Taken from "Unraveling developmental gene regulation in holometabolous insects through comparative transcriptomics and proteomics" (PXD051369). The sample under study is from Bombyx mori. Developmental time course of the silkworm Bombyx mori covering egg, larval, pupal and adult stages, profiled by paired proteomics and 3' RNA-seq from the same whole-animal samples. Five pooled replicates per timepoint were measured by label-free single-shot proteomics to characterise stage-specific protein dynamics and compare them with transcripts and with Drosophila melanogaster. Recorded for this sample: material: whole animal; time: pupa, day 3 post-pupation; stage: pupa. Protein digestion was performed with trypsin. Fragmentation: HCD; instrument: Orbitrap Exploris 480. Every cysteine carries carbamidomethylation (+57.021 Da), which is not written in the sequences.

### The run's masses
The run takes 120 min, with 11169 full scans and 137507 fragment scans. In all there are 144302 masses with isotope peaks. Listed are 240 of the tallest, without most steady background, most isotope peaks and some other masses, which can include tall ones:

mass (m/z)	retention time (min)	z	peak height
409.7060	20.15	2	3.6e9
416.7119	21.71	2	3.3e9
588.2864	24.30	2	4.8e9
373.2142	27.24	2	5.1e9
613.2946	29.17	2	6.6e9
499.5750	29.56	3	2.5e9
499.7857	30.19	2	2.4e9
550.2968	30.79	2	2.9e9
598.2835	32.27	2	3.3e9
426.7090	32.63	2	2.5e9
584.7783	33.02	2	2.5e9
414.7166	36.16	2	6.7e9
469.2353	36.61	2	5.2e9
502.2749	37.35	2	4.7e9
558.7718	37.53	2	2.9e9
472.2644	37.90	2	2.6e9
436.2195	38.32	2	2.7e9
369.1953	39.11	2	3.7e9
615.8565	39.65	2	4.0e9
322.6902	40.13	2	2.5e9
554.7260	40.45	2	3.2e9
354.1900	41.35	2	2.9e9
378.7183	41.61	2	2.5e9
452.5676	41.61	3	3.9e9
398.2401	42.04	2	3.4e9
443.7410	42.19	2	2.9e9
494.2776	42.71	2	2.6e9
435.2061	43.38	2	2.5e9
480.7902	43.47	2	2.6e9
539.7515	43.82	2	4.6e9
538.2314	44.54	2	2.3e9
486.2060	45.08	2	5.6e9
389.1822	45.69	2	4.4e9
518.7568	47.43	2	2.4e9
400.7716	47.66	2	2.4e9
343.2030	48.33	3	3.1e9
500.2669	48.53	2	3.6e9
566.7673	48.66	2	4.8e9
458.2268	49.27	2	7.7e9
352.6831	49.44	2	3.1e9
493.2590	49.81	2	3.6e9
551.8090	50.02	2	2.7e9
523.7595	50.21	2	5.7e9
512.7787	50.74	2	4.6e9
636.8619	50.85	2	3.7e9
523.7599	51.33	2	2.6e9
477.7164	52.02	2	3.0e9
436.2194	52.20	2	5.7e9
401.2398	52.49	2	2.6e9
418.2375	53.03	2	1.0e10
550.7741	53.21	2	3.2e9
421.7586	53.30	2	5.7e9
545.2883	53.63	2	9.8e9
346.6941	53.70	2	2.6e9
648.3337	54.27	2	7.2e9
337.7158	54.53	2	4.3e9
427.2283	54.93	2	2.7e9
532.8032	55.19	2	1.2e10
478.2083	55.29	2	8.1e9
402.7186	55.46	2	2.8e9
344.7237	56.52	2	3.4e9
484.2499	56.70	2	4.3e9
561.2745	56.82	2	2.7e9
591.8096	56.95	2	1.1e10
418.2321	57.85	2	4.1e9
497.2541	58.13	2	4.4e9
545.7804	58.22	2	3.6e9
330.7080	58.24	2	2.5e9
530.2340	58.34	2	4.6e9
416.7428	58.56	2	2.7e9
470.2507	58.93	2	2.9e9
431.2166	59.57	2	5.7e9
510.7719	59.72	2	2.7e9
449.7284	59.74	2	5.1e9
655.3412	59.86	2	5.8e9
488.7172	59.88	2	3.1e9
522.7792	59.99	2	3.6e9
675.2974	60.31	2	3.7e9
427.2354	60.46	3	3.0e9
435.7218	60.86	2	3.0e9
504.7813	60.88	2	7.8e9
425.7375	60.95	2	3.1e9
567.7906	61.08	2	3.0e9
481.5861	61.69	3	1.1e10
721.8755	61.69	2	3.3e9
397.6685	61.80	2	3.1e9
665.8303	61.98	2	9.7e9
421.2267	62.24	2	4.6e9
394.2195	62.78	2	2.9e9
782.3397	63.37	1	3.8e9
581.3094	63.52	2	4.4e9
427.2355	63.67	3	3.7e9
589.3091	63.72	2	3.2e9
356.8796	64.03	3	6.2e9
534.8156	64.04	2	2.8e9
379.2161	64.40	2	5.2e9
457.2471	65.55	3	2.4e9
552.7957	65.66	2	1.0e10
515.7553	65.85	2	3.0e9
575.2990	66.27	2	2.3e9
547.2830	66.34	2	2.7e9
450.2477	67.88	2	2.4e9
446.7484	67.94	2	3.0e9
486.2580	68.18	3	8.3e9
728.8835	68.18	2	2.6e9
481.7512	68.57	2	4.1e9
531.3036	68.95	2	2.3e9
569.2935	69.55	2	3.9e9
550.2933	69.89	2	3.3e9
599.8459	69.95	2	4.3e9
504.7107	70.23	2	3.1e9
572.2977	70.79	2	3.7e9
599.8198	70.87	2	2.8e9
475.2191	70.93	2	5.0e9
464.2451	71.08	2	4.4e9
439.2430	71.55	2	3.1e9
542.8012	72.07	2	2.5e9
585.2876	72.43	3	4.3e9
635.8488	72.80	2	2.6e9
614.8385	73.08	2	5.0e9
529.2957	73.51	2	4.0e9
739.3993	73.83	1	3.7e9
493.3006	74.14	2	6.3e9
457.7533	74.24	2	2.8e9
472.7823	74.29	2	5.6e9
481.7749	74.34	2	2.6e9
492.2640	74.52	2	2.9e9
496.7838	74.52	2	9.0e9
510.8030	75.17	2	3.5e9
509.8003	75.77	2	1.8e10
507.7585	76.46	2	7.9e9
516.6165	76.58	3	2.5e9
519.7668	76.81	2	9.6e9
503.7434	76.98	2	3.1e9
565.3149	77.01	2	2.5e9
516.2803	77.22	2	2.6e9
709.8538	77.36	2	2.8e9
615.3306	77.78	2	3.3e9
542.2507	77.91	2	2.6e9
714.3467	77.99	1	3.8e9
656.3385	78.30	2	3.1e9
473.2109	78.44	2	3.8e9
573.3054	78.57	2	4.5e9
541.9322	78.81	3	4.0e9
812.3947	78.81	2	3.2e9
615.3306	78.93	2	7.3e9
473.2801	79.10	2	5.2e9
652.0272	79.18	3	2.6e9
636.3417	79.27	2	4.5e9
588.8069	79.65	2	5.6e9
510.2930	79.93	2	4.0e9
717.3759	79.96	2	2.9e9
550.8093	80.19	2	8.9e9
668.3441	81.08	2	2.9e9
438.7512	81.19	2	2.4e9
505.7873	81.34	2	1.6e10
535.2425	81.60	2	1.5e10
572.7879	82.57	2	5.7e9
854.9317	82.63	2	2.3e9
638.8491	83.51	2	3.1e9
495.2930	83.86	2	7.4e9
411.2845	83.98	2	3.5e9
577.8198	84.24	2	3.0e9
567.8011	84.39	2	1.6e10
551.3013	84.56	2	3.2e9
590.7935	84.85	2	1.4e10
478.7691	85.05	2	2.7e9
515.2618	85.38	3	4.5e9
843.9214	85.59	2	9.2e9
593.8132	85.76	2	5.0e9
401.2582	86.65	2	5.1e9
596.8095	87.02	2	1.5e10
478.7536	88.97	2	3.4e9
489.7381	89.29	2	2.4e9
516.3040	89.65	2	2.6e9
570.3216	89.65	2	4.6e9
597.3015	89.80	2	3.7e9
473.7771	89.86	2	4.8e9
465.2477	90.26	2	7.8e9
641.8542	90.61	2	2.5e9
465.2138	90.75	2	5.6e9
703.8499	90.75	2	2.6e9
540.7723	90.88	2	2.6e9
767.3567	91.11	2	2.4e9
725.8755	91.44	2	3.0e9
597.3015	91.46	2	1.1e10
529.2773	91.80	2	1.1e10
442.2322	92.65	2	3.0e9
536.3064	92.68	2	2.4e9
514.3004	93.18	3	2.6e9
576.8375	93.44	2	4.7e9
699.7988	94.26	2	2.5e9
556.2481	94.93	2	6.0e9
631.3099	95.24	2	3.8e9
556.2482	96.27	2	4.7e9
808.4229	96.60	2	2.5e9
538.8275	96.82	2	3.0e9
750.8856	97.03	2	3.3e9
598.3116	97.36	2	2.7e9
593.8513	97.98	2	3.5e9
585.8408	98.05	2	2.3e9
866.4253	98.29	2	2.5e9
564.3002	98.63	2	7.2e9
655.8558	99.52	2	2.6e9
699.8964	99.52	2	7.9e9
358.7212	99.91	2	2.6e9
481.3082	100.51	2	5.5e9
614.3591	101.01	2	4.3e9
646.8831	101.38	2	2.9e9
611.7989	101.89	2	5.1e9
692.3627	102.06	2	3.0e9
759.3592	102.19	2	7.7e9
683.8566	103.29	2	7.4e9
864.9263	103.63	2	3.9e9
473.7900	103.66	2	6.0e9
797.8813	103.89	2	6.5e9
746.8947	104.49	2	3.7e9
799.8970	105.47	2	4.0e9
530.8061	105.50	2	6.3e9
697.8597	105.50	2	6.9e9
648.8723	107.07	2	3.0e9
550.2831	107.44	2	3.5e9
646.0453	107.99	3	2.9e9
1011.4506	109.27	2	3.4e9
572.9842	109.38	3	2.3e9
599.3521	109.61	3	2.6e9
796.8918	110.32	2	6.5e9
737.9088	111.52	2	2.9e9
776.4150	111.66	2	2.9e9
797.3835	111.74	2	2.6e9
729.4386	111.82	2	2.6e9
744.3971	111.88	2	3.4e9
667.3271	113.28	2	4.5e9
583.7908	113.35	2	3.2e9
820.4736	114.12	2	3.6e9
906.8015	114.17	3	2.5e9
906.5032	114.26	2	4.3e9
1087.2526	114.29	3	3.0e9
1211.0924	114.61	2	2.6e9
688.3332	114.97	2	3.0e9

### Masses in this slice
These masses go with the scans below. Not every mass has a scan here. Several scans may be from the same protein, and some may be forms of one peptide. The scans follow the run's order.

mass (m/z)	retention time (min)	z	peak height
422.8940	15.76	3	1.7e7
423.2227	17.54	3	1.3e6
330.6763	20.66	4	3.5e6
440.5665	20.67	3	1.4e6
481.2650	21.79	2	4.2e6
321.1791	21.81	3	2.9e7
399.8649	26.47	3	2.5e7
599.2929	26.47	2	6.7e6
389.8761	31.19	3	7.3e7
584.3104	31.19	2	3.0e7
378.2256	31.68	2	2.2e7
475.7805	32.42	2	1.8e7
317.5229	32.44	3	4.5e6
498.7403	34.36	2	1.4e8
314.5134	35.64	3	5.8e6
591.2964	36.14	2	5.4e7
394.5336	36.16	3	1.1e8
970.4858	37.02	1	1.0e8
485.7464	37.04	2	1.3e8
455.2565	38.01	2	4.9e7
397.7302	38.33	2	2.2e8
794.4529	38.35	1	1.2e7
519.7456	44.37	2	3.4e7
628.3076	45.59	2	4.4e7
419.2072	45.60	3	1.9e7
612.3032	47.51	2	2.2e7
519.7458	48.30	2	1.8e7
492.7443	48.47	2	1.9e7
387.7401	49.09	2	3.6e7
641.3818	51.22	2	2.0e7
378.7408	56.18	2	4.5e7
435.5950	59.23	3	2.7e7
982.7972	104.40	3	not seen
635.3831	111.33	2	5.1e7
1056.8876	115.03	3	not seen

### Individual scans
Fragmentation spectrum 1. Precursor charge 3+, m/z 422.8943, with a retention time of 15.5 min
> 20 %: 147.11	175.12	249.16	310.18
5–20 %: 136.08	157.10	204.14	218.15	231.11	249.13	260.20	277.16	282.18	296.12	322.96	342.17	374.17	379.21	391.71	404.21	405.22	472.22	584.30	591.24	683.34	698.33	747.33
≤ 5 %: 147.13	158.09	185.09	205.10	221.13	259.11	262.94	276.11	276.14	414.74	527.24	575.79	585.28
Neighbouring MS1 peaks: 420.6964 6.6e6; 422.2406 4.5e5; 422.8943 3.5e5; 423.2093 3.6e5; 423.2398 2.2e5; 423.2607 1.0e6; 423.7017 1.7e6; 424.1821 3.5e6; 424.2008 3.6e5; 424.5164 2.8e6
Candidate peptides:
* VTRPHGNSGSVR 0.60
Protein: Large ribosomal subunit protein eL33 (RpL35A, Q5UAQ3), if the peptide is right
Peaks accounted for:
158.09 → y(1)-NH3
175.12 → y(1)
575.79 → y(11)-NH3++
584.30 → y(11)++

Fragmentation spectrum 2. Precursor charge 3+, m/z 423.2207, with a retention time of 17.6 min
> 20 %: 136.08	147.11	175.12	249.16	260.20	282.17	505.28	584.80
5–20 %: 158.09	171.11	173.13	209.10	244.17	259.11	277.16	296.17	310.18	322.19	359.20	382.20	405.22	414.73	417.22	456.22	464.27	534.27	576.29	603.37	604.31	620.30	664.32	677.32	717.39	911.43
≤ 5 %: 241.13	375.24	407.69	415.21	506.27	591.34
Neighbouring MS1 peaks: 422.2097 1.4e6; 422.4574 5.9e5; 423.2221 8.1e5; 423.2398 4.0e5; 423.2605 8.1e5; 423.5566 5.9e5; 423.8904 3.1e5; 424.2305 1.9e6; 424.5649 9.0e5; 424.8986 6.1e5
Candidate peptides:
* VTRPHGN(+0.98)SGSVR 0.99
Protein: Large ribosomal subunit protein eL33 (RpL35A, Q5UAQ3)
Peaks accounted for:
158.09 → y(1)-NH3
173.13 → a(2)
175.12 → y(1)
296.17 → b(5)++
382.20 → b(7)++
407.69 → y(8)++
417.22 → p-H2O+++
456.22 → y(9)++
505.28 → y(5)
534.27 → y(10)++
576.29 → y(11)-NH3++
584.80 → y(11)++
591.34 → b(5)
620.30 → y(6)
677.32 → y(7)
911.43 → y(9)

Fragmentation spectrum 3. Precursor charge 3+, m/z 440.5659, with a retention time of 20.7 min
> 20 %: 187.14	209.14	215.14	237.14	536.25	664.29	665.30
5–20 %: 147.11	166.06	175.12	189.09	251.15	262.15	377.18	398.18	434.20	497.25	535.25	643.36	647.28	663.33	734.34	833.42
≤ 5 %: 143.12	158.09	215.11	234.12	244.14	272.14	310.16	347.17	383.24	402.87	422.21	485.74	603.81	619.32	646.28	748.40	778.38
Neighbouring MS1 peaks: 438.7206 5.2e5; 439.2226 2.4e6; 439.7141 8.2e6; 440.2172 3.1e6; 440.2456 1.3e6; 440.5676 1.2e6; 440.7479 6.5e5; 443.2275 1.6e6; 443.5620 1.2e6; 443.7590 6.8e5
Candidate peptides:
* IHVHVDNKDSR 0.99
Protein: Coatomer subunit delta (COPD, D2Y4R5)
Peaks accounted for:
158.09 → y(1)-NH3
175.12 → y(1)
244.14 → b(4)++
251.15 → b(2)
262.15 → y(2)
310.16 → y(5)++
377.18 → y(3)
402.87 → y(10)+++
485.74 → y(8)++
603.81 → y(10)++
619.32 → y(5)
734.34 → y(6)
833.42 → y(7)

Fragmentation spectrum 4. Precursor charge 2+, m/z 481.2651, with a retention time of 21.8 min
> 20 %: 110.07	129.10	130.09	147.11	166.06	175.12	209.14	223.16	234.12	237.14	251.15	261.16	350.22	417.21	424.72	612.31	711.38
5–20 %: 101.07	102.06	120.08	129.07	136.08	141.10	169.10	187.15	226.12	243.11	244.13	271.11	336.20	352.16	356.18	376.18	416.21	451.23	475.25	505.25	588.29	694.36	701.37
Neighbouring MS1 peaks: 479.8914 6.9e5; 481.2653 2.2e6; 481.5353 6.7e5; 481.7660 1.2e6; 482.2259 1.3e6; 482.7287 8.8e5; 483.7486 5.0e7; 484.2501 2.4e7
Compared with scan 3, the neutral mass is about 358.16 Da lighter. Shared peaks include scan 3's b(2). Moved by the same mass, divided by the ion's charge: that scan's y(5) to 261.16 (y(2) here), y(6) to 376.18 (y(3) here), y(7) to 475.25 (y(4) here), y(10)++ to 424.72 (y(7)++ here).
Candidate peptides:
* IHVHVDNK 0.99
Protein: Coatomer subunit delta (COPD, D2Y4R5)
Peaks accounted for:
110.07 → immonium H
129.10 → y(1)-H2O
130.09 → y(1)-NH3
147.11 → y(1)
209.14 → int(HV-CO)
223.16 → a(2)
237.14 → int(HV)
244.13 → y(2)-NH3
251.15 → b(2)
261.16 → y(2)
336.20 → int(VHV)
350.22 → b(3)
352.16 → int(HVD)
376.18 → y(3)
416.21 → y(7)-NH3++
424.72 → y(7)++
451.23 → int(VHVD)
475.25 → y(4)
612.31 → y(5)
694.36 → y(6)-NH3
701.37 → b(6)
711.38 → y(6)

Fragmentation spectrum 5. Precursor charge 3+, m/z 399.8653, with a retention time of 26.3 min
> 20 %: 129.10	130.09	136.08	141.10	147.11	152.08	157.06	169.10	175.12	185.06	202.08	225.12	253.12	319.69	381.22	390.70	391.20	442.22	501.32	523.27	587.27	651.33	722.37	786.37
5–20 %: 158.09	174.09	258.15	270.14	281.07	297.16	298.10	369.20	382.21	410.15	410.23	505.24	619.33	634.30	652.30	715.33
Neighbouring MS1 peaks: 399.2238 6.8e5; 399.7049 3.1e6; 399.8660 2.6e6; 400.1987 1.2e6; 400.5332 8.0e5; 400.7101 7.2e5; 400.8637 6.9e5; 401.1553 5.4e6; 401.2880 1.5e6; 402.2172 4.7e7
Candidate peptides:
* SNLPAQAM(+15.99)GHR 0.99
Protein: Large ribosomal subunit protein eL33 (RpL35A, Q5UAQ3)
Peaks accounted for:
158.09 → y(1)-NH3
174.09 → a(2)
175.12 → y(1)
185.06 → b(2)-NH3
202.08 → b(2)
297.16 → b(3)-H2O
369.20 → y(3)
442.22 → y(8)++
587.27 → y(5)
651.33 → y(6)-CH4SO
715.33 → y(6)
722.37 → y(7)-CH4SO
786.37 → y(7)

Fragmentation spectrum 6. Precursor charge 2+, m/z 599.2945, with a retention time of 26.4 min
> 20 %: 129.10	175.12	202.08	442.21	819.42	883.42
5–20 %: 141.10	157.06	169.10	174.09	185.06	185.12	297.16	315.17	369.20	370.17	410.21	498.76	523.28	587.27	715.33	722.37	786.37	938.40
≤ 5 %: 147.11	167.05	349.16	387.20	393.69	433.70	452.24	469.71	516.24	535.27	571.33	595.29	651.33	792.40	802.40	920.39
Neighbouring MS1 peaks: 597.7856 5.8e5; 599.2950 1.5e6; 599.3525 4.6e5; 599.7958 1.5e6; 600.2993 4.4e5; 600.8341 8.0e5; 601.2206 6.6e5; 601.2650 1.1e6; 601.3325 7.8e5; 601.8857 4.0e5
The same neutral mass as scan 5, at another charge and at about the same time. Shared peaks include scan 5's b(2), y(1), y(3), y(5), y(6), y(7) and y(8)++.
Candidate peptides:
* SNLPAQAM(+15.99)GHR 0.99
Protein: Large ribosomal subunit protein eL33 (RpL35A, Q5UAQ3)
Peaks accounted for:
141.10 → int(PA-CO)
169.10 → int(PA)
174.09 → a(2)
175.12 → y(1)
185.06 → b(2)-NH3
202.08 → b(2)
297.16 → b(3)-H2O
315.17 → b(3)
369.20 → y(3)
393.69 → y(7)++
410.21 → y(8)-CH4SO++
433.70 → y(8)-NH3++
442.21 → y(8)++
452.24 → y(4)-CH4SO
498.76 → y(9)++
516.24 → y(4)
523.28 → y(5)-CH4SO
587.27 → y(5)
651.33 → y(6)-CH4SO
715.33 → y(6)
722.37 → y(7)-CH4SO
786.37 → y(7)
819.42 → y(8)-CH4SO
883.42 → y(8)

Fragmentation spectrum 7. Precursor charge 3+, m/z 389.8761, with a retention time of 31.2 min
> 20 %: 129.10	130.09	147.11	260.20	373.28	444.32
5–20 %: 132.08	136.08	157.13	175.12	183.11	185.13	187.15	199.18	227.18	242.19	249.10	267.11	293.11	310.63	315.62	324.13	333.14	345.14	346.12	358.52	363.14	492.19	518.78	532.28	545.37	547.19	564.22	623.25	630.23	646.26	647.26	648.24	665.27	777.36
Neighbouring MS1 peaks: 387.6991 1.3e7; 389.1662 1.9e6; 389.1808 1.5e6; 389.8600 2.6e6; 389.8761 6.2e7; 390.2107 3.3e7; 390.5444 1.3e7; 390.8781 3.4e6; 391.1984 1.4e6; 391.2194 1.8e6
Candidate peptides:
* NQHENTALLK 0.99
Protein: Large ribosomal subunit protein eL33 (RpL35A, Q5UAQ3)
Peaks accounted for:
129.10 → y(1)-H2O
130.09 → y(1)-NH3
147.11 → y(1)
157.13 → int(AL-CO)
185.13 → int(AL)
187.15 → y(3)++
199.18 → int(LL-CO)
227.18 → int(LL)
242.19 → y(2)-H2O
249.10 → int(HE-H2O)
260.20 → y(2)
267.11 → int(HE)
363.14 → b(3)-NH3
373.28 → y(3)
444.32 → y(4)
492.19 → b(4)-NH3
518.78 → y(9)-NH3++
545.37 → y(5)
623.25 → b(5)

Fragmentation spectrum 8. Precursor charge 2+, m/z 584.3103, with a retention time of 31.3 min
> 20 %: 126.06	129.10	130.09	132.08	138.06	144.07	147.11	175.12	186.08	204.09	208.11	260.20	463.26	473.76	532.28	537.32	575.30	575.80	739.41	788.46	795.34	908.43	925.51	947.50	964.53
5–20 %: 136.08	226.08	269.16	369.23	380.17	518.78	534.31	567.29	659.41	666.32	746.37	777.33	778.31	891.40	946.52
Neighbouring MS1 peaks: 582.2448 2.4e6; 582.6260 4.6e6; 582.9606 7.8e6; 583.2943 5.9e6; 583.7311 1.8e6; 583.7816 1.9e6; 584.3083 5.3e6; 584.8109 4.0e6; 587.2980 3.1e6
Candidate peptides:
* NQHENTALLK 0.99
Protein: Large ribosomal subunit protein eL33 (RpL35A, Q5UAQ3)
Peaks accounted for:
129.10 → y(1)-H2O
130.09 → y(1)-NH3
147.11 → y(1)
226.08 → b(2)-NH3
260.20 → y(2)
380.17 → b(3)
463.26 → y(8)++
518.78 → y(9)-NH3++
575.30 → p-H2O++
575.80 → p-NH3++
659.41 → y(6)
777.33 → b(7)-H2O
778.31 → b(7)-NH3
788.46 → y(7)
795.34 → b(7)
891.40 → b(8)-NH3
908.43 → b(8)
925.51 → y(8)

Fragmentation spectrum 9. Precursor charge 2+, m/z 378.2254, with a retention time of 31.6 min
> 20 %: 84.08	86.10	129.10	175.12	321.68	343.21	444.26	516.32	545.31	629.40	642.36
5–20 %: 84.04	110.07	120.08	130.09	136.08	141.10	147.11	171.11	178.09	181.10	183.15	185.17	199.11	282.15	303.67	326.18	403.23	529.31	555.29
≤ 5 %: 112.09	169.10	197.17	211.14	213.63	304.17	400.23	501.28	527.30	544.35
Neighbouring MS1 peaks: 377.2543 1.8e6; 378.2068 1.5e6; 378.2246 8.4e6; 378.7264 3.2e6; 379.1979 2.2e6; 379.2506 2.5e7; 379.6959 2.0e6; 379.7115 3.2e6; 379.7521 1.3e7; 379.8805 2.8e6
Candidate peptides:
* IPTTPAR 0.90
Protein: Coatomer subunit delta (COPD, D2Y4R5)
Peaks accounted for:
86.10 → immonium L/I
112.09 → immonium R-NH3
141.10 → int(PA-CO)
169.10 → int(PA)
171.11 → int(PT-CO)
175.12 → y(1)
181.10 → int(PT-H2O)
183.15 → a(2)
199.11 → int(PT)
211.14 → b(2)
213.63 → y(4)-H2O++
321.68 → y(6)++
326.18 → y(3)-NH3
343.21 → y(3)
444.26 → y(4)
527.30 → y(5)-H2O
545.31 → y(5)
642.36 → y(6)

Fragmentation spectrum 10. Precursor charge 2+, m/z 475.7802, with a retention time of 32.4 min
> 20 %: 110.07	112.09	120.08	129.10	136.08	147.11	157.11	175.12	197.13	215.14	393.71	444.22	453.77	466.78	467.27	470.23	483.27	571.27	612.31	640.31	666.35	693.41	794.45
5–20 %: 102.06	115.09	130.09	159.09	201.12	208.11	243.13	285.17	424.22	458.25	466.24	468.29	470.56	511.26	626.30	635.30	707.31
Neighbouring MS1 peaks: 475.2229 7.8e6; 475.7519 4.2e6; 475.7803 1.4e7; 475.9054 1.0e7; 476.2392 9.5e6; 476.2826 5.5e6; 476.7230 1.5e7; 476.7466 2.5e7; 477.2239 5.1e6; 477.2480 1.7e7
Candidate peptides:
* RTPIPGGPR 0.99
Protein: Large ribosomal subunit protein eL33 (RpL35A, Q5UAQ3)
Peaks accounted for:
112.09 → immonium R-NH3
157.11 → y(1)-H2O
175.12 → y(1)
466.24 → y(5)-NH3
466.78 → p-H2O++
467.27 → p-NH3++
468.29 → b(4)
483.27 → y(5)
693.41 → y(7)
794.45 → y(8)

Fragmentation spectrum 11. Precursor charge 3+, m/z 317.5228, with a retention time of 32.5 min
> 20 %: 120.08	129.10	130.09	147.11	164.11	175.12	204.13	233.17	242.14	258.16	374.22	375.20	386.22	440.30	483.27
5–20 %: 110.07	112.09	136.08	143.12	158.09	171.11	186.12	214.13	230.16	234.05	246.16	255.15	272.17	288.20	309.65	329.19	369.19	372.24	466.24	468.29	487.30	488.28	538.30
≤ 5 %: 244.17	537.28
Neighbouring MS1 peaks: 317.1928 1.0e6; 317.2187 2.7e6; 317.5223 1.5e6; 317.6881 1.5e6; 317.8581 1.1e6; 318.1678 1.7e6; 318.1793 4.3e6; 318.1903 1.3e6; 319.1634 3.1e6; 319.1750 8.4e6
Same neutral mass as scan 10, at another charge and at about the same time. Recurring here: that scan's b(4), y(1) and y(5).
Candidate peptides:
* RTPIPGGPR 0.99
Protein: Large ribosomal subunit protein eL33 (RpL35A, Q5UAQ3)
Peaks accounted for:
112.09 → immonium R-NH3
158.09 → y(1)-NH3
175.12 → y(1)
230.16 → a(2)
242.14 → y(5)++
255.15 → y(2)-NH3
258.16 → b(2)
272.17 → y(2)
329.19 → y(3)
369.19 → y(4)-NH3
386.22 → y(4)
440.30 → a(4)
466.24 → y(5)-NH3
468.29 → b(4)
483.27 → y(5)

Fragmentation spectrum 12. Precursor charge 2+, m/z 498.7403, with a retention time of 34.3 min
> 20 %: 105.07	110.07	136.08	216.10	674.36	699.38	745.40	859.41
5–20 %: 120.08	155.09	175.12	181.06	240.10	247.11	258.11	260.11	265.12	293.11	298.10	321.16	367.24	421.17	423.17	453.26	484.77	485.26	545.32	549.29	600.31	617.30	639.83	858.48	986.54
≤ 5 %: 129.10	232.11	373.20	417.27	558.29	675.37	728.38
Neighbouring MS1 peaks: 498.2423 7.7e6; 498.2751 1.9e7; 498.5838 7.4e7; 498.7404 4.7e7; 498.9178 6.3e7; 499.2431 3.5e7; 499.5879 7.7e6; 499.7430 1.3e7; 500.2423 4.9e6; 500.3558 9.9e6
Candidate peptides:
* HCVYVYR 0.99
Protein: Large ribosomal subunit protein eL33 (RpL35A, Q5UAQ3)
Peaks accounted for:
110.07 → immonium H
136.08 → immonium Y
175.12 → y(1)
232.11 → int(CV-CO)
260.11 → int(CV)
298.10 → b(2)
321.16 → y(2)-NH3
423.17 → int(CVY)
600.31 → y(4)
699.38 → y(5)
859.41 → y(6)
Likely also present: SQYEQLAEQNRK, charge 3, m/z 498.58; its peaks: b(2) 216.10, y(4) 545.32, y(5) 674.36, y(6) 745.40, y(7) 858.48, y(8) 986.54

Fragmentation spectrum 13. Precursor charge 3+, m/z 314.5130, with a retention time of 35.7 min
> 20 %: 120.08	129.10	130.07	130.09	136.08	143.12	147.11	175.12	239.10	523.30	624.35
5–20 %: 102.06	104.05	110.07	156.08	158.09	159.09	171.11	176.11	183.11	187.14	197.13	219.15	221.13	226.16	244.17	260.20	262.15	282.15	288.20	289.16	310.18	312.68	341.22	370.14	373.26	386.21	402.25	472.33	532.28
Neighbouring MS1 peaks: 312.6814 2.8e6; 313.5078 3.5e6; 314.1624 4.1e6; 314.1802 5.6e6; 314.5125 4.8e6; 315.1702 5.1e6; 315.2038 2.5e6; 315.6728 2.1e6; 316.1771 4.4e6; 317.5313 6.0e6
Candidate peptides:
* AVFTGYKR 0.99
Protein: Large ribosomal subunit protein eL33 (RpL35A, Q5UAQ3)
Peaks accounted for:
120.08 → immonium F
136.08 → immonium Y
143.12 → a(2)
158.09 → y(1)-NH3
171.11 → b(2)
175.12 → y(1)
262.15 → y(4)++
312.68 → y(5)++
386.21 → y(6)++
523.30 → y(4)
624.35 → y(5)

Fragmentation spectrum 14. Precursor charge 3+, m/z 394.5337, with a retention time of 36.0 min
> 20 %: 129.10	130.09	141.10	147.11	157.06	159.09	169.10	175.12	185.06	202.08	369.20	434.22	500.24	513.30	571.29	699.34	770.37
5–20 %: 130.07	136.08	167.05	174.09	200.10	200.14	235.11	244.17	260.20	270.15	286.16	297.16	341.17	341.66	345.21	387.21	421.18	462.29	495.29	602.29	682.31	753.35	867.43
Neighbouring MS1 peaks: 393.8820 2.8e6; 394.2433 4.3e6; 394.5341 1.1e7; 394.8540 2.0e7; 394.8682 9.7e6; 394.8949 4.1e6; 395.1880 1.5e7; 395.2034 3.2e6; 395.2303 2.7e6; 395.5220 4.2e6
Relative to scan 5, this peptide measures about 15.99 Da lighter. The peaks in common include scan 5's b(2), y(1) and y(3). Shifted by that mass, divided by the ion's charge: scan 5's y(6) to 699.34, y(7) to 770.37, y(8)++ to 434.22.
Candidate peptides:
* SNLPAQAMGHR 0.99
Protein: Large ribosomal subunit protein eL33 (RpL35A, Q5UAQ3)
Peaks accounted for:
141.10 → int(PA-CO)
169.10 → int(PA)
174.09 → a(2)
175.12 → y(1)
185.06 → b(2)-NH3
200.10 → int(AQ)
202.08 → b(2)
297.16 → b(3)-H2O
341.66 → y(6)-NH3++
369.20 → y(3)
434.22 → y(8)++
500.24 → y(4)
682.31 → y(6)-NH3
699.34 → y(6)
753.35 → y(7)-NH3
770.37 → y(7)
867.43 → y(8)

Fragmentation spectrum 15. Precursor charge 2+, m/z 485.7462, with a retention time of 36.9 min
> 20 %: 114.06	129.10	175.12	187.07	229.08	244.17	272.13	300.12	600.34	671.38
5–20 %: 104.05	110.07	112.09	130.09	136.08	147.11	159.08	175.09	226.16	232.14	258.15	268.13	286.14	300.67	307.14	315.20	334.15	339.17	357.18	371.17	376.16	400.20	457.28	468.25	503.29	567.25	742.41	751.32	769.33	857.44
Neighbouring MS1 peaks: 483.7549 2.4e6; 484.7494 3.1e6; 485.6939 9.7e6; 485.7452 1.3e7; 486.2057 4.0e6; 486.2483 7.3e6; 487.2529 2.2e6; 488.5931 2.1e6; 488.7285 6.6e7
Candidate peptides:
* (+42.01)-ADAAPSTAPK 0.99
Protein: Large ribosomal subunit protein eL33 (RpL35A, Q5UAQ3)
Peaks accounted for:
114.06 → b(1)
129.10 → y(1)-H2O
130.09 → y(1)-NH3
147.11 → y(1)
159.08 → int(DA-CO)
187.07 → int(DA)
226.16 → y(2)-H2O
229.08 → b(2)
244.17 → y(2)
268.13 → int(PST-H2O)
272.13 → a(3)
286.14 → int(PST)
300.12 → b(3)
300.67 → y(6)++
315.20 → y(3)
357.18 → int(APST)
503.29 → y(5)
600.34 → y(6)
671.38 → y(7)
742.41 → y(8)
857.44 → y(9)

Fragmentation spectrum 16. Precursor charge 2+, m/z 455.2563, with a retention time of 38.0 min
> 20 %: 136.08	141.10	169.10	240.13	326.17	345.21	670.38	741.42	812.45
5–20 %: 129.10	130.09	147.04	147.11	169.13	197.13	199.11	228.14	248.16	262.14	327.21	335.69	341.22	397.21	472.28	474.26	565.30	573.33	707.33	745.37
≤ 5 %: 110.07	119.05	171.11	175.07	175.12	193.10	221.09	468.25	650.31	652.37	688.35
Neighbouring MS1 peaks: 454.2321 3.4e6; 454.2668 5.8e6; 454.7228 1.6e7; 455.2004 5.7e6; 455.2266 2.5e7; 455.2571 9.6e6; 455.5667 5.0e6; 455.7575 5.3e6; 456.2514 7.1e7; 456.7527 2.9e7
Candidate peptides:
* PAAPVEPTK 0.99
Protein: Large ribosomal subunit protein eL33 (RpL35A, Q5UAQ3)
Peaks accounted for:
129.10 → y(1)-H2O
130.09 → y(1)-NH3
141.10 → a(2)
147.11 → y(1)
169.10 → b(2)
169.13 → int(PV-CO)
171.11 → int(PT-CO)
197.13 → int(PV)
199.11 → int(PT)
240.13 → b(3)
248.16 → y(2)
326.17 → int(PVE)
335.69 → y(6)++
345.21 → y(3)
397.21 → int(APVE)
474.26 → y(4)
565.30 → b(6)
573.33 → y(5)
652.37 → y(6)-H2O
670.38 → y(6)
741.42 → y(7)
812.45 → y(8)

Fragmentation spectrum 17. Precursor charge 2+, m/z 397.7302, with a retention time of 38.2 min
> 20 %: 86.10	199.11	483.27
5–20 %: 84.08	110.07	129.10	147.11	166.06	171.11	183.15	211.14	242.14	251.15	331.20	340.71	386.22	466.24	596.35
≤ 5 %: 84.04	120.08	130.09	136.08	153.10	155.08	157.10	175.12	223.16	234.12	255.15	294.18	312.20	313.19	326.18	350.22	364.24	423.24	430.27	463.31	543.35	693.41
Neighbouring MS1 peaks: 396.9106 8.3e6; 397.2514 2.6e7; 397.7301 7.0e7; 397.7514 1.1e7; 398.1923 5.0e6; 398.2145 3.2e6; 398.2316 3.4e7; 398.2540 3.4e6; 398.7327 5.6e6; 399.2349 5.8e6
Relative to scan 10, the neutral mass is about 156.10 Da lighter. Recurring here: scan 10's y(1), y(5) and y(7).
Candidate peptides:
* TPIPGGPR 0.99
Protein: Large ribosomal subunit protein eL33 (RpL35A, Q5UAQ3)
Peaks accounted for:
86.10 → immonium L/I
155.08 → int(PG)
171.11 → a(2)
175.12 → y(1)
183.15 → int(PI-CO)
199.11 → b(2)
211.14 → int(PI)
242.14 → y(5)++
255.15 → y(2)-NH3
294.18 → b(3)-H2O
386.22 → y(4)
466.24 → y(5)-NH3
483.27 → y(5)
596.35 → y(6)
693.41 → y(7)
Likely also present: IHLVPSK, charge 2, m/z 397.25; its peaks: y(1) 147.11, b(2) 251.15, y(3) 331.20, b(3) 364.24, y(4) 430.27, b(4) 463.31, y(5) 543.35

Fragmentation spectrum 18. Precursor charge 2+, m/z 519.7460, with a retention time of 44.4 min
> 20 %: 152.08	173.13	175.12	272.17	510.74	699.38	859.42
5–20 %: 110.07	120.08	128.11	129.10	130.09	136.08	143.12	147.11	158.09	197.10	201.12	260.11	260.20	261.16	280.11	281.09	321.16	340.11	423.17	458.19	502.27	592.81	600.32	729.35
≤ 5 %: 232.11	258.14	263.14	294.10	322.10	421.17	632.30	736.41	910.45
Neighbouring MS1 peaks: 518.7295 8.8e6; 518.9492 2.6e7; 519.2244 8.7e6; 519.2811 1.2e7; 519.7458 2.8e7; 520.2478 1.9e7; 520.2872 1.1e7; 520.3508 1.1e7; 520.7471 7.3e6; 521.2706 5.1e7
Compared with scan 12, this peptide measures about 42.01 Da heavier. Shared peaks include scan 12's y(1), y(4), y(5) and y(6). Shifted by that mass: that scan's b(2) to 340.11.
Candidate peptides:
* (+42.01)-HCVYVYR 0.85
Protein: Large ribosomal subunit protein eL33 (RpL35A, Q5UAQ3)
Peaks accounted for:
110.07 → immonium H
136.08 → immonium Y
152.08 → a(1)
158.09 → y(1)-NH3
175.12 → y(1)
232.11 → int(CV-CO)
260.11 → int(CV)
263.14 → int(VY)
321.16 → y(2)-NH3
322.10 → b(2)-H2O
340.11 → b(2)
421.17 → b(3)-H2O
423.17 → int(CVY)
510.74 → p-H2O++
600.32 → y(4)
699.38 → y(5)
859.42 → y(6)

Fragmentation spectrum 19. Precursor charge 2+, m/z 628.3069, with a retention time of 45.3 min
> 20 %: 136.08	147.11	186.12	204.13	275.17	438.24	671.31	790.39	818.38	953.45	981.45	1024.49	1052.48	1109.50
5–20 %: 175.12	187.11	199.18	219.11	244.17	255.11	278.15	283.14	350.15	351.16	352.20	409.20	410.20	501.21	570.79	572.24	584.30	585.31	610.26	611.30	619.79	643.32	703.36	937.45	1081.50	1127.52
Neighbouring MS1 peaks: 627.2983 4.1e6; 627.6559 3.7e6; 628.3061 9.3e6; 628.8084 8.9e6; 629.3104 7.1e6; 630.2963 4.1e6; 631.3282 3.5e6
Candidate peptides:
* DRNDAVFYAGK 0.99
Protein: Large ribosomal subunit protein eL33 (RpL35A, Q5UAQ3)
Peaks accounted for:
136.08 → immonium Y
147.11 → y(1)
186.12 → y(2)-H2O
187.11 → y(2)-NH3
204.13 → y(2)
255.11 → b(2)-NH3
275.17 → y(3)
438.24 → y(4)
501.21 → b(4)
570.79 → y(10)++
572.24 → b(5)
585.31 → y(5)
619.79 → p-NH3++
643.32 → a(6)
671.31 → b(6)
790.39 → a(7)
818.38 → b(7)
953.45 → a(8)
981.45 → b(8)
1024.49 → a(9)
1052.48 → b(9)
1081.50 → a(10)
1109.50 → b(10)

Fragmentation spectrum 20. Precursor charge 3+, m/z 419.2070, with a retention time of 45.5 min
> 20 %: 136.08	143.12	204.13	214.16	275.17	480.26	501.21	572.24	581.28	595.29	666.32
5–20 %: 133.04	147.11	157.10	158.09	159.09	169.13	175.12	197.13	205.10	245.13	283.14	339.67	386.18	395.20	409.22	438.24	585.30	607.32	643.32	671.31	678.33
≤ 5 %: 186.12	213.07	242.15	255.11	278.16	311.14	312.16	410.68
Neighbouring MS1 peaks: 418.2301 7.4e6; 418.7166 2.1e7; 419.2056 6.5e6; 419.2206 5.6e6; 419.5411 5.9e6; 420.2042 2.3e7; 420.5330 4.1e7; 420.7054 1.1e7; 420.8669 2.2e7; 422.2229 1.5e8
The same neutral mass as scan 19, at another charge and at about the same time. Shared peaks include that scan's b(4), b(5), b(6), y(1), y(2), y(3), y(4) and y(5).
Candidate peptides:
* DRNDAVFYAGK 0.99
Protein: Large ribosomal subunit protein eL33 (RpL35A, Q5UAQ3)
Peaks accounted for:
136.08 → immonium Y
147.11 → y(1)
186.12 → y(2)-H2O
204.13 → y(2)
255.11 → b(2)-NH3
275.17 → y(3)
386.18 → b(3)
438.24 → y(4)
501.21 → b(4)
572.24 → b(5)
585.30 → y(5)
643.32 → a(6)
671.31 → b(6)

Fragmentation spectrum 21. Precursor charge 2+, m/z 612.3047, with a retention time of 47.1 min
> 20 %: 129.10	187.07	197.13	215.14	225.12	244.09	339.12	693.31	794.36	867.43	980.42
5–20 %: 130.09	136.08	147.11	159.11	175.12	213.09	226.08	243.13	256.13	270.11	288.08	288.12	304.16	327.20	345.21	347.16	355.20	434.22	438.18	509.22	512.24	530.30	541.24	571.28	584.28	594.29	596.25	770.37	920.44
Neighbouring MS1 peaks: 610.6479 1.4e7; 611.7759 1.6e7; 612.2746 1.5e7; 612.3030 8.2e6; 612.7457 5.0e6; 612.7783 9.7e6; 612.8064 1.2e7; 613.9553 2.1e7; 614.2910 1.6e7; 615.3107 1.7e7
Against scan 14, the neutral mass is about 42.02 Da heavier. Shared peaks include that scan's y(1), y(7), y(8) and y(8)++. Shifted by that mass: that scan's b(2) to 244.09.
Candidate peptides:
* (+42.01)-SNLPAQAMGHR 0.75
Protein: Large ribosomal subunit protein eL33 (RpL35A, Q5UAQ3), if the peptide is right
Peaks accounted for:
175.12 → y(1)
226.08 → b(2)-H2O
244.09 → b(2)
434.22 → y(8)++
571.28 → y(5)
770.37 → y(7)
867.43 → y(8)

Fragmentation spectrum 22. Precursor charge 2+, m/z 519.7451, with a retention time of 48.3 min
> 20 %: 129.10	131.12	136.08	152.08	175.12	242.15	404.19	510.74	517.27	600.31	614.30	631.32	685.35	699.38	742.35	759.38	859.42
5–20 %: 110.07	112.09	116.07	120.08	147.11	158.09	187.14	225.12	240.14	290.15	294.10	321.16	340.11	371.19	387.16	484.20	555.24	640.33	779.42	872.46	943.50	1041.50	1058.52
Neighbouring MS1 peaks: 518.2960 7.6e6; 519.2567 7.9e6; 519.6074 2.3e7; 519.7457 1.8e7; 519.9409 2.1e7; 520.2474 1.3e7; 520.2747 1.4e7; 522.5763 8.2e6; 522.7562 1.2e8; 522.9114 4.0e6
The same precursor as scan 18, but 4 min later. Recurring here: scan 18's b(2), y(1), y(4), y(5) and y(6).
Candidate peptides:
* (+42.01)-HCVYVYR 0.85
Protein: Large ribosomal subunit protein eL33 (RpL35A, Q5UAQ3)
Peaks accounted for:
110.07 → immonium H
112.09 → immonium R-NH3
136.08 → immonium Y
152.08 → a(1)
158.09 → y(1)-NH3
175.12 → y(1)
321.16 → y(2)-NH3
340.11 → b(2)
510.74 → p-H2O++
600.31 → y(4)
699.38 → y(5)
859.42 → y(6)

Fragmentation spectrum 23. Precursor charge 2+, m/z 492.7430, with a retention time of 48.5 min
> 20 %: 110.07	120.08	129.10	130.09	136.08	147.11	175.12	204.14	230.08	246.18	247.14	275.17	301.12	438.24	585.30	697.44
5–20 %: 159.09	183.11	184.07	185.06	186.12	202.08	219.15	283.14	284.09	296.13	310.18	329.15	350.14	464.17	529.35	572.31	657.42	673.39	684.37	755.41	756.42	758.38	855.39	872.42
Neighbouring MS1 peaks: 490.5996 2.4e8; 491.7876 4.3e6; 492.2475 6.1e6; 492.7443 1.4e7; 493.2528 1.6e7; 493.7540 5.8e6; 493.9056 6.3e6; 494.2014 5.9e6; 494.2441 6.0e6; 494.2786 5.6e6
Against scan 20, the neutral mass is about 271.13 Da lighter. Recurring here: that scan's y(1), y(2), y(3), y(4) and y(5). Shifted by that mass: scan 20's b(4) to 230.08 (b(2) here), b(5) to 301.12 (b(3) here).
Candidate peptides:
* NDAVFYAGK 0.99
Protein: Large ribosomal subunit protein eL33 (RpL35A, Q5UAQ3)
Peaks accounted for:
120.08 → immonium F
129.10 → y(1)-H2O
130.09 → y(1)-NH3
136.08 → immonium Y
147.11 → y(1)
186.12 → y(2)-H2O
202.08 → a(2)
204.14 → y(2)
219.15 → int(VF-CO)
230.08 → b(2)
247.14 → int(VF)
275.17 → y(3)
284.09 → b(3)-NH3
301.12 → b(3)
438.24 → y(4)
585.30 → y(5)
684.37 → y(6)
755.41 → y(7)

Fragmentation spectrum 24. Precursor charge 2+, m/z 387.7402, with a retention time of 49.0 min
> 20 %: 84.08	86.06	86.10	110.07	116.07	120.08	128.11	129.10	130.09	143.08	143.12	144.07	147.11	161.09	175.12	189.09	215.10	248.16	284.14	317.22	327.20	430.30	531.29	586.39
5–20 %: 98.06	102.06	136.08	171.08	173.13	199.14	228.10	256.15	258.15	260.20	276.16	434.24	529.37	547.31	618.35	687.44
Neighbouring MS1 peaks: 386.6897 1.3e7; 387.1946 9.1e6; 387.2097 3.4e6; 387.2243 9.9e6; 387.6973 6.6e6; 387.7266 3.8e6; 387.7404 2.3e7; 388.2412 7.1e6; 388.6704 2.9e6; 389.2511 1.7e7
Candidate peptides:
* STGVIGLK 0.99
Protein: Coatomer subunit delta (COPD, D2Y4R5)
Peaks accounted for:
84.08 → immonium K-NH3
86.10 → immonium L/I
129.10 → y(1)-H2O
130.09 → y(1)-NH3
147.11 → y(1)
161.09 → a(2)
171.08 → b(2)-H2O
189.09 → b(2)
228.10 → b(3)-H2O
258.15 → int(TGV)
260.20 → y(2)
317.22 → y(3)
327.20 → int(GVIG)
430.30 → y(4)
529.37 → y(5)
586.39 → y(6)
687.44 → y(7)

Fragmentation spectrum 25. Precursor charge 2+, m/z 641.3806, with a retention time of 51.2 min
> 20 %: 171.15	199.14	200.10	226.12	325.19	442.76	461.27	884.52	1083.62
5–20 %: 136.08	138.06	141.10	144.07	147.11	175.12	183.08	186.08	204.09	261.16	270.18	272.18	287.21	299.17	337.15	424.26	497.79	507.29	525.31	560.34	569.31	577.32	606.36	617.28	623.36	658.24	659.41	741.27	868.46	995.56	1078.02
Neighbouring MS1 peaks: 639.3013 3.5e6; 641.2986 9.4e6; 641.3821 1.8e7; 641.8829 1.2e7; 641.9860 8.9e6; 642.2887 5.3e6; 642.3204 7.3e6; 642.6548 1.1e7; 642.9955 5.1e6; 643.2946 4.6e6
Candidate peptides:
* VVAQPQVVTVNK 0.99
Protein: Putative cuticle protein (BmorCPG3, C0H6D0)
Peaks accounted for:
147.11 → y(1)
171.15 → a(2)
199.14 → b(2)
200.10 → int(AQ)
226.12 → int(QP)
261.16 → y(2)
270.18 → b(3)
299.17 → int(VAQ)
325.19 → int(PQV)
424.26 → int(PQVV)
442.76 → y(8)++
461.27 → y(4)
497.79 → y(9)-H2O++
525.31 → int(PQVVT)
560.34 → y(5)
659.41 → y(6)
884.52 → y(8)
995.56 → y(9)-NH3
1083.62 → y(10)

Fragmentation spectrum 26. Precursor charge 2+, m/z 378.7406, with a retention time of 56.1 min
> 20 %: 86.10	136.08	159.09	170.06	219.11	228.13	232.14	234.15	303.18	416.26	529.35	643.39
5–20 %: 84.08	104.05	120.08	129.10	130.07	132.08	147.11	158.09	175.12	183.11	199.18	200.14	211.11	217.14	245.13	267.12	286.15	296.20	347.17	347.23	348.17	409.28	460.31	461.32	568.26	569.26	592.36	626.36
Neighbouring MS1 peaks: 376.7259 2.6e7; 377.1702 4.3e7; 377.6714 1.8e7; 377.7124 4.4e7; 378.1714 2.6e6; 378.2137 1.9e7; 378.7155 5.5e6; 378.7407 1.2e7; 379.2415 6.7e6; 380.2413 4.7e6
Candidate peptides:
* LNLIAGR 0.98
Protein: Coatomer subunit delta (COPD, D2Y4R5)
Peaks accounted for:
86.10 → immonium L/I
158.09 → y(1)-NH3
175.12 → y(1)
200.14 → a(2)
211.11 → b(2)-NH3
228.13 → b(2)
232.14 → y(2)
286.15 → y(3)-NH3
303.18 → y(3)
416.26 → y(4)
529.35 → y(5)
626.36 → y(6)-NH3
643.39 → y(6)

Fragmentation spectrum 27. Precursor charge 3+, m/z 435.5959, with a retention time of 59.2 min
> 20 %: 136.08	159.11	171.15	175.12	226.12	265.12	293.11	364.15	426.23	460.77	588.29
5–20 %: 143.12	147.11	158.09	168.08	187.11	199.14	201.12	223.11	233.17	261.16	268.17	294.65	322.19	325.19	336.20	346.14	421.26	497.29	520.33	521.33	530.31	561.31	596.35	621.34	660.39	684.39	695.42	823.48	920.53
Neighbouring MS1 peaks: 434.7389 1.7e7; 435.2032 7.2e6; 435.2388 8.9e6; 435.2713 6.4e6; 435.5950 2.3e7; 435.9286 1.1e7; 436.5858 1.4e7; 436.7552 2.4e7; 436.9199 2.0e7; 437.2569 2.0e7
Candidate peptides:
* VVSVPQVVHVNK 0.99
Protein: Putative cuticle protein (BmorCPG3, C0H6D0)
Peaks accounted for:
147.11 → y(1)
171.15 → a(2)
199.14 → b(2)
261.16 → y(2)
268.17 → b(3)-H2O
325.19 → int(VPQ)
336.20 → int(VVH)
460.77 → y(8)++
497.29 → y(4)
561.31 → int(PQVVH)
596.35 → y(5)
660.39 → int(PQVVHV)
695.42 → y(6)
823.48 → y(7)
920.53 → y(8)

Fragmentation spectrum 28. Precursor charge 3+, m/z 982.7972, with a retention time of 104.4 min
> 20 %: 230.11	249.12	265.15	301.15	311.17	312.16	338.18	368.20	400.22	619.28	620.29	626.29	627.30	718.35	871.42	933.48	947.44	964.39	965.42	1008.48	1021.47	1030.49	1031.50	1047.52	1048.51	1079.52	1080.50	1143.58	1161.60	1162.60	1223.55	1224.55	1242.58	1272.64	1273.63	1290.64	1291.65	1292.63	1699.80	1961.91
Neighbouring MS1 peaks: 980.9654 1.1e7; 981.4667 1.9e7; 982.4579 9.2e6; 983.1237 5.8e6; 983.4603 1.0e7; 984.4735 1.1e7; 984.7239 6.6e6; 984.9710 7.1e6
Candidate peptides:
* VTQAEDGSPVDFSQEISFHADKYEFV via the M+1 peak 0.90
Protein: Coatomer subunit delta (COPD, D2Y4R5)
Peaks accounted for:
265.15 → y(2)
301.15 → int(TQA)
311.17 → b(3)-H2O
312.16 → b(3)-NH3
400.22 → b(4)
871.42 → y(7)
1008.48 → y(8)
1079.52 → y(18)++
1242.58 → y(10)
1699.80 → y(14)
1961.91 → y(16)

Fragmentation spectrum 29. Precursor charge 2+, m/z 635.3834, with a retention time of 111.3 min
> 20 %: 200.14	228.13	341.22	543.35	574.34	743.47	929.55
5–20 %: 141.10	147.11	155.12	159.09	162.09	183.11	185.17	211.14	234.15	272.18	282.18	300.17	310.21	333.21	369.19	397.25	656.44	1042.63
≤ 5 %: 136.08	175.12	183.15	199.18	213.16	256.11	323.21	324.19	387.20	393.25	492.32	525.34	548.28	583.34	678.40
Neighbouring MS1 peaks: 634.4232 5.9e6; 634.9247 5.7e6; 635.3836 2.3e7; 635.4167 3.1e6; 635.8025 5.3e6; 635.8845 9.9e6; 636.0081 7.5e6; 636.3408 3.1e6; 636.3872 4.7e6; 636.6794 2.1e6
Candidate peptides:
* NLIWSIPLVSK 0.99
Protein: Coatomer subunit delta (COPD, D2Y4R5)
Peaks accounted for:
147.11 → y(1)
159.09 → immonium W
183.15 → int(IP-CO)
185.17 → int(LV-CO)
200.14 → a(2)
211.14 → int(IP)
213.16 → int(LV)
228.13 → b(2)
234.15 → y(2)
272.18 → y(5)++
300.17 → int(IW)
310.21 → int(PLV)
323.21 → b(3)-H2O
324.19 → b(3)-NH3
333.21 → y(3)
341.22 → b(3)
369.19 → int(IWS-H2O)
387.20 → int(IWS)
397.25 → int(PLVS)
525.34 → y(5)-H2O
543.35 → y(5)
656.44 → y(6)
743.47 → y(7)
929.55 → y(8)
1042.63 → y(9)

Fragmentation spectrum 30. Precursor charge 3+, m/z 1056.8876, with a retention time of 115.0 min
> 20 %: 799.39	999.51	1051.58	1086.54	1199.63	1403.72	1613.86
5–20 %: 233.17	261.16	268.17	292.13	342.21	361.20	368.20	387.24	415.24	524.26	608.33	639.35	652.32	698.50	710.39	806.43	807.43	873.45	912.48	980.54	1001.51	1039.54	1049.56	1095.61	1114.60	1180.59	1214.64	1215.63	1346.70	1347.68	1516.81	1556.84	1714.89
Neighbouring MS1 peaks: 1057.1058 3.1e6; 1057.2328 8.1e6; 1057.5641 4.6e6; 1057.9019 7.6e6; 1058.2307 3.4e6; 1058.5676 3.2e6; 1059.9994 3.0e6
Candidate peptides: no reliable match

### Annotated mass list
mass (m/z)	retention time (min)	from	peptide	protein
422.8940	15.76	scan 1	VTRPHGNSGSVR (uncertain)	RpL35A, if the peptide is right
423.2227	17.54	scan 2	VTRPHGN(+0.98)SGSVR	RpL35A
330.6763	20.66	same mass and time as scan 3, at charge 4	IHVHVDNKDSR	COPD
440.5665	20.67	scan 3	IHVHVDNKDSR	COPD
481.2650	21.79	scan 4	IHVHVDNK	COPD
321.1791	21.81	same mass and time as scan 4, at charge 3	IHVHVDNK	COPD
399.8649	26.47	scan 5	SNLPAQAM(+15.99)GHR	RpL35A
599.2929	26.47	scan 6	SNLPAQAM(+15.99)GHR	RpL35A
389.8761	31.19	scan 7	NQHENTALLK	RpL35A
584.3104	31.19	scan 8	NQHENTALLK	RpL35A
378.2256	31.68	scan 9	IPTTPAR	COPD
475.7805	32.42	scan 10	RTPIPGGPR	RpL35A
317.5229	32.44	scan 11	RTPIPGGPR	RpL35A
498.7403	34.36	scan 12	HCVYVYR	RpL35A
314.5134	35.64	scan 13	AVFTGYKR	RpL35A
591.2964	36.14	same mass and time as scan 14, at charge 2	SNLPAQAMGHR	RpL35A
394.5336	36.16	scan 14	SNLPAQAMGHR	RpL35A
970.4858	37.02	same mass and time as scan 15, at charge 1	(+42.01)-ADAAPSTAPK	RpL35A
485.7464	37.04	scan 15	(+42.01)-ADAAPSTAPK	RpL35A
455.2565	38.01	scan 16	PAAPVEPTK	RpL35A
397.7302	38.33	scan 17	TPIPGGPR	RpL35A
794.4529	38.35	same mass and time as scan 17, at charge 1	TPIPGGPR	RpL35A
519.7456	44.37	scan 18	(+42.01)-HCVYVYR	RpL35A
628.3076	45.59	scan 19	DRNDAVFYAGK	RpL35A
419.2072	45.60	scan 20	DRNDAVFYAGK	RpL35A
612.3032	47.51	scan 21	(+42.01)-SNLPAQAMGHR (uncertain)	RpL35A, if the peptide is right
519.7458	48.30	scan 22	(+42.01)-HCVYVYR	RpL35A
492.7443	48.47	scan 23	NDAVFYAGK	RpL35A
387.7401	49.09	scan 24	STGVIGLK	COPD
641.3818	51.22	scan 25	VVAQPQVVTVNK	BmorCPG3
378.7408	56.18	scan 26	LNLIAGR	COPD
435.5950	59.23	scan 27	VVSVPQVVHVNK	BmorCPG3
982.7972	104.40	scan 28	VTQAEDGSPVDFSQEISFHADKYEFV via the M+1 peak	COPD
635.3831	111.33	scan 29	NLIWSIPLVSK	COPD
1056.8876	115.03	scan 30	no label	-

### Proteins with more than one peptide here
- Scans 2, 5, 6, 7, 8, 10, 11, 12, 13, 14, 15, 16, 17, 18, 19, 20, 22 and 23: 11 peptides of Large ribosomal subunit protein eL33 (RpL35A, Q5UAQ3). These scans cover residues 2-11, 29-37, 54-61, 65-74, 80-97, 101-109, 122-133 and 138-148 of its 158 residues. Scans 1 and 21 may belong here too.
- Scans 3, 4, 9, 24, 26, 28 and 29: 7 peptides of Coatomer subunit delta (COPD, D2Y4R5). These scans cover residues 208-214, 277-283, 308-318, 335-342, 432-442 and 482-507 of its 507 residues.
- Scans 25 and 27: 2 peptides of Putative cuticle protein (BmorCPG3, C0H6D0). These scans cover residues 69-92 of its 134 residues.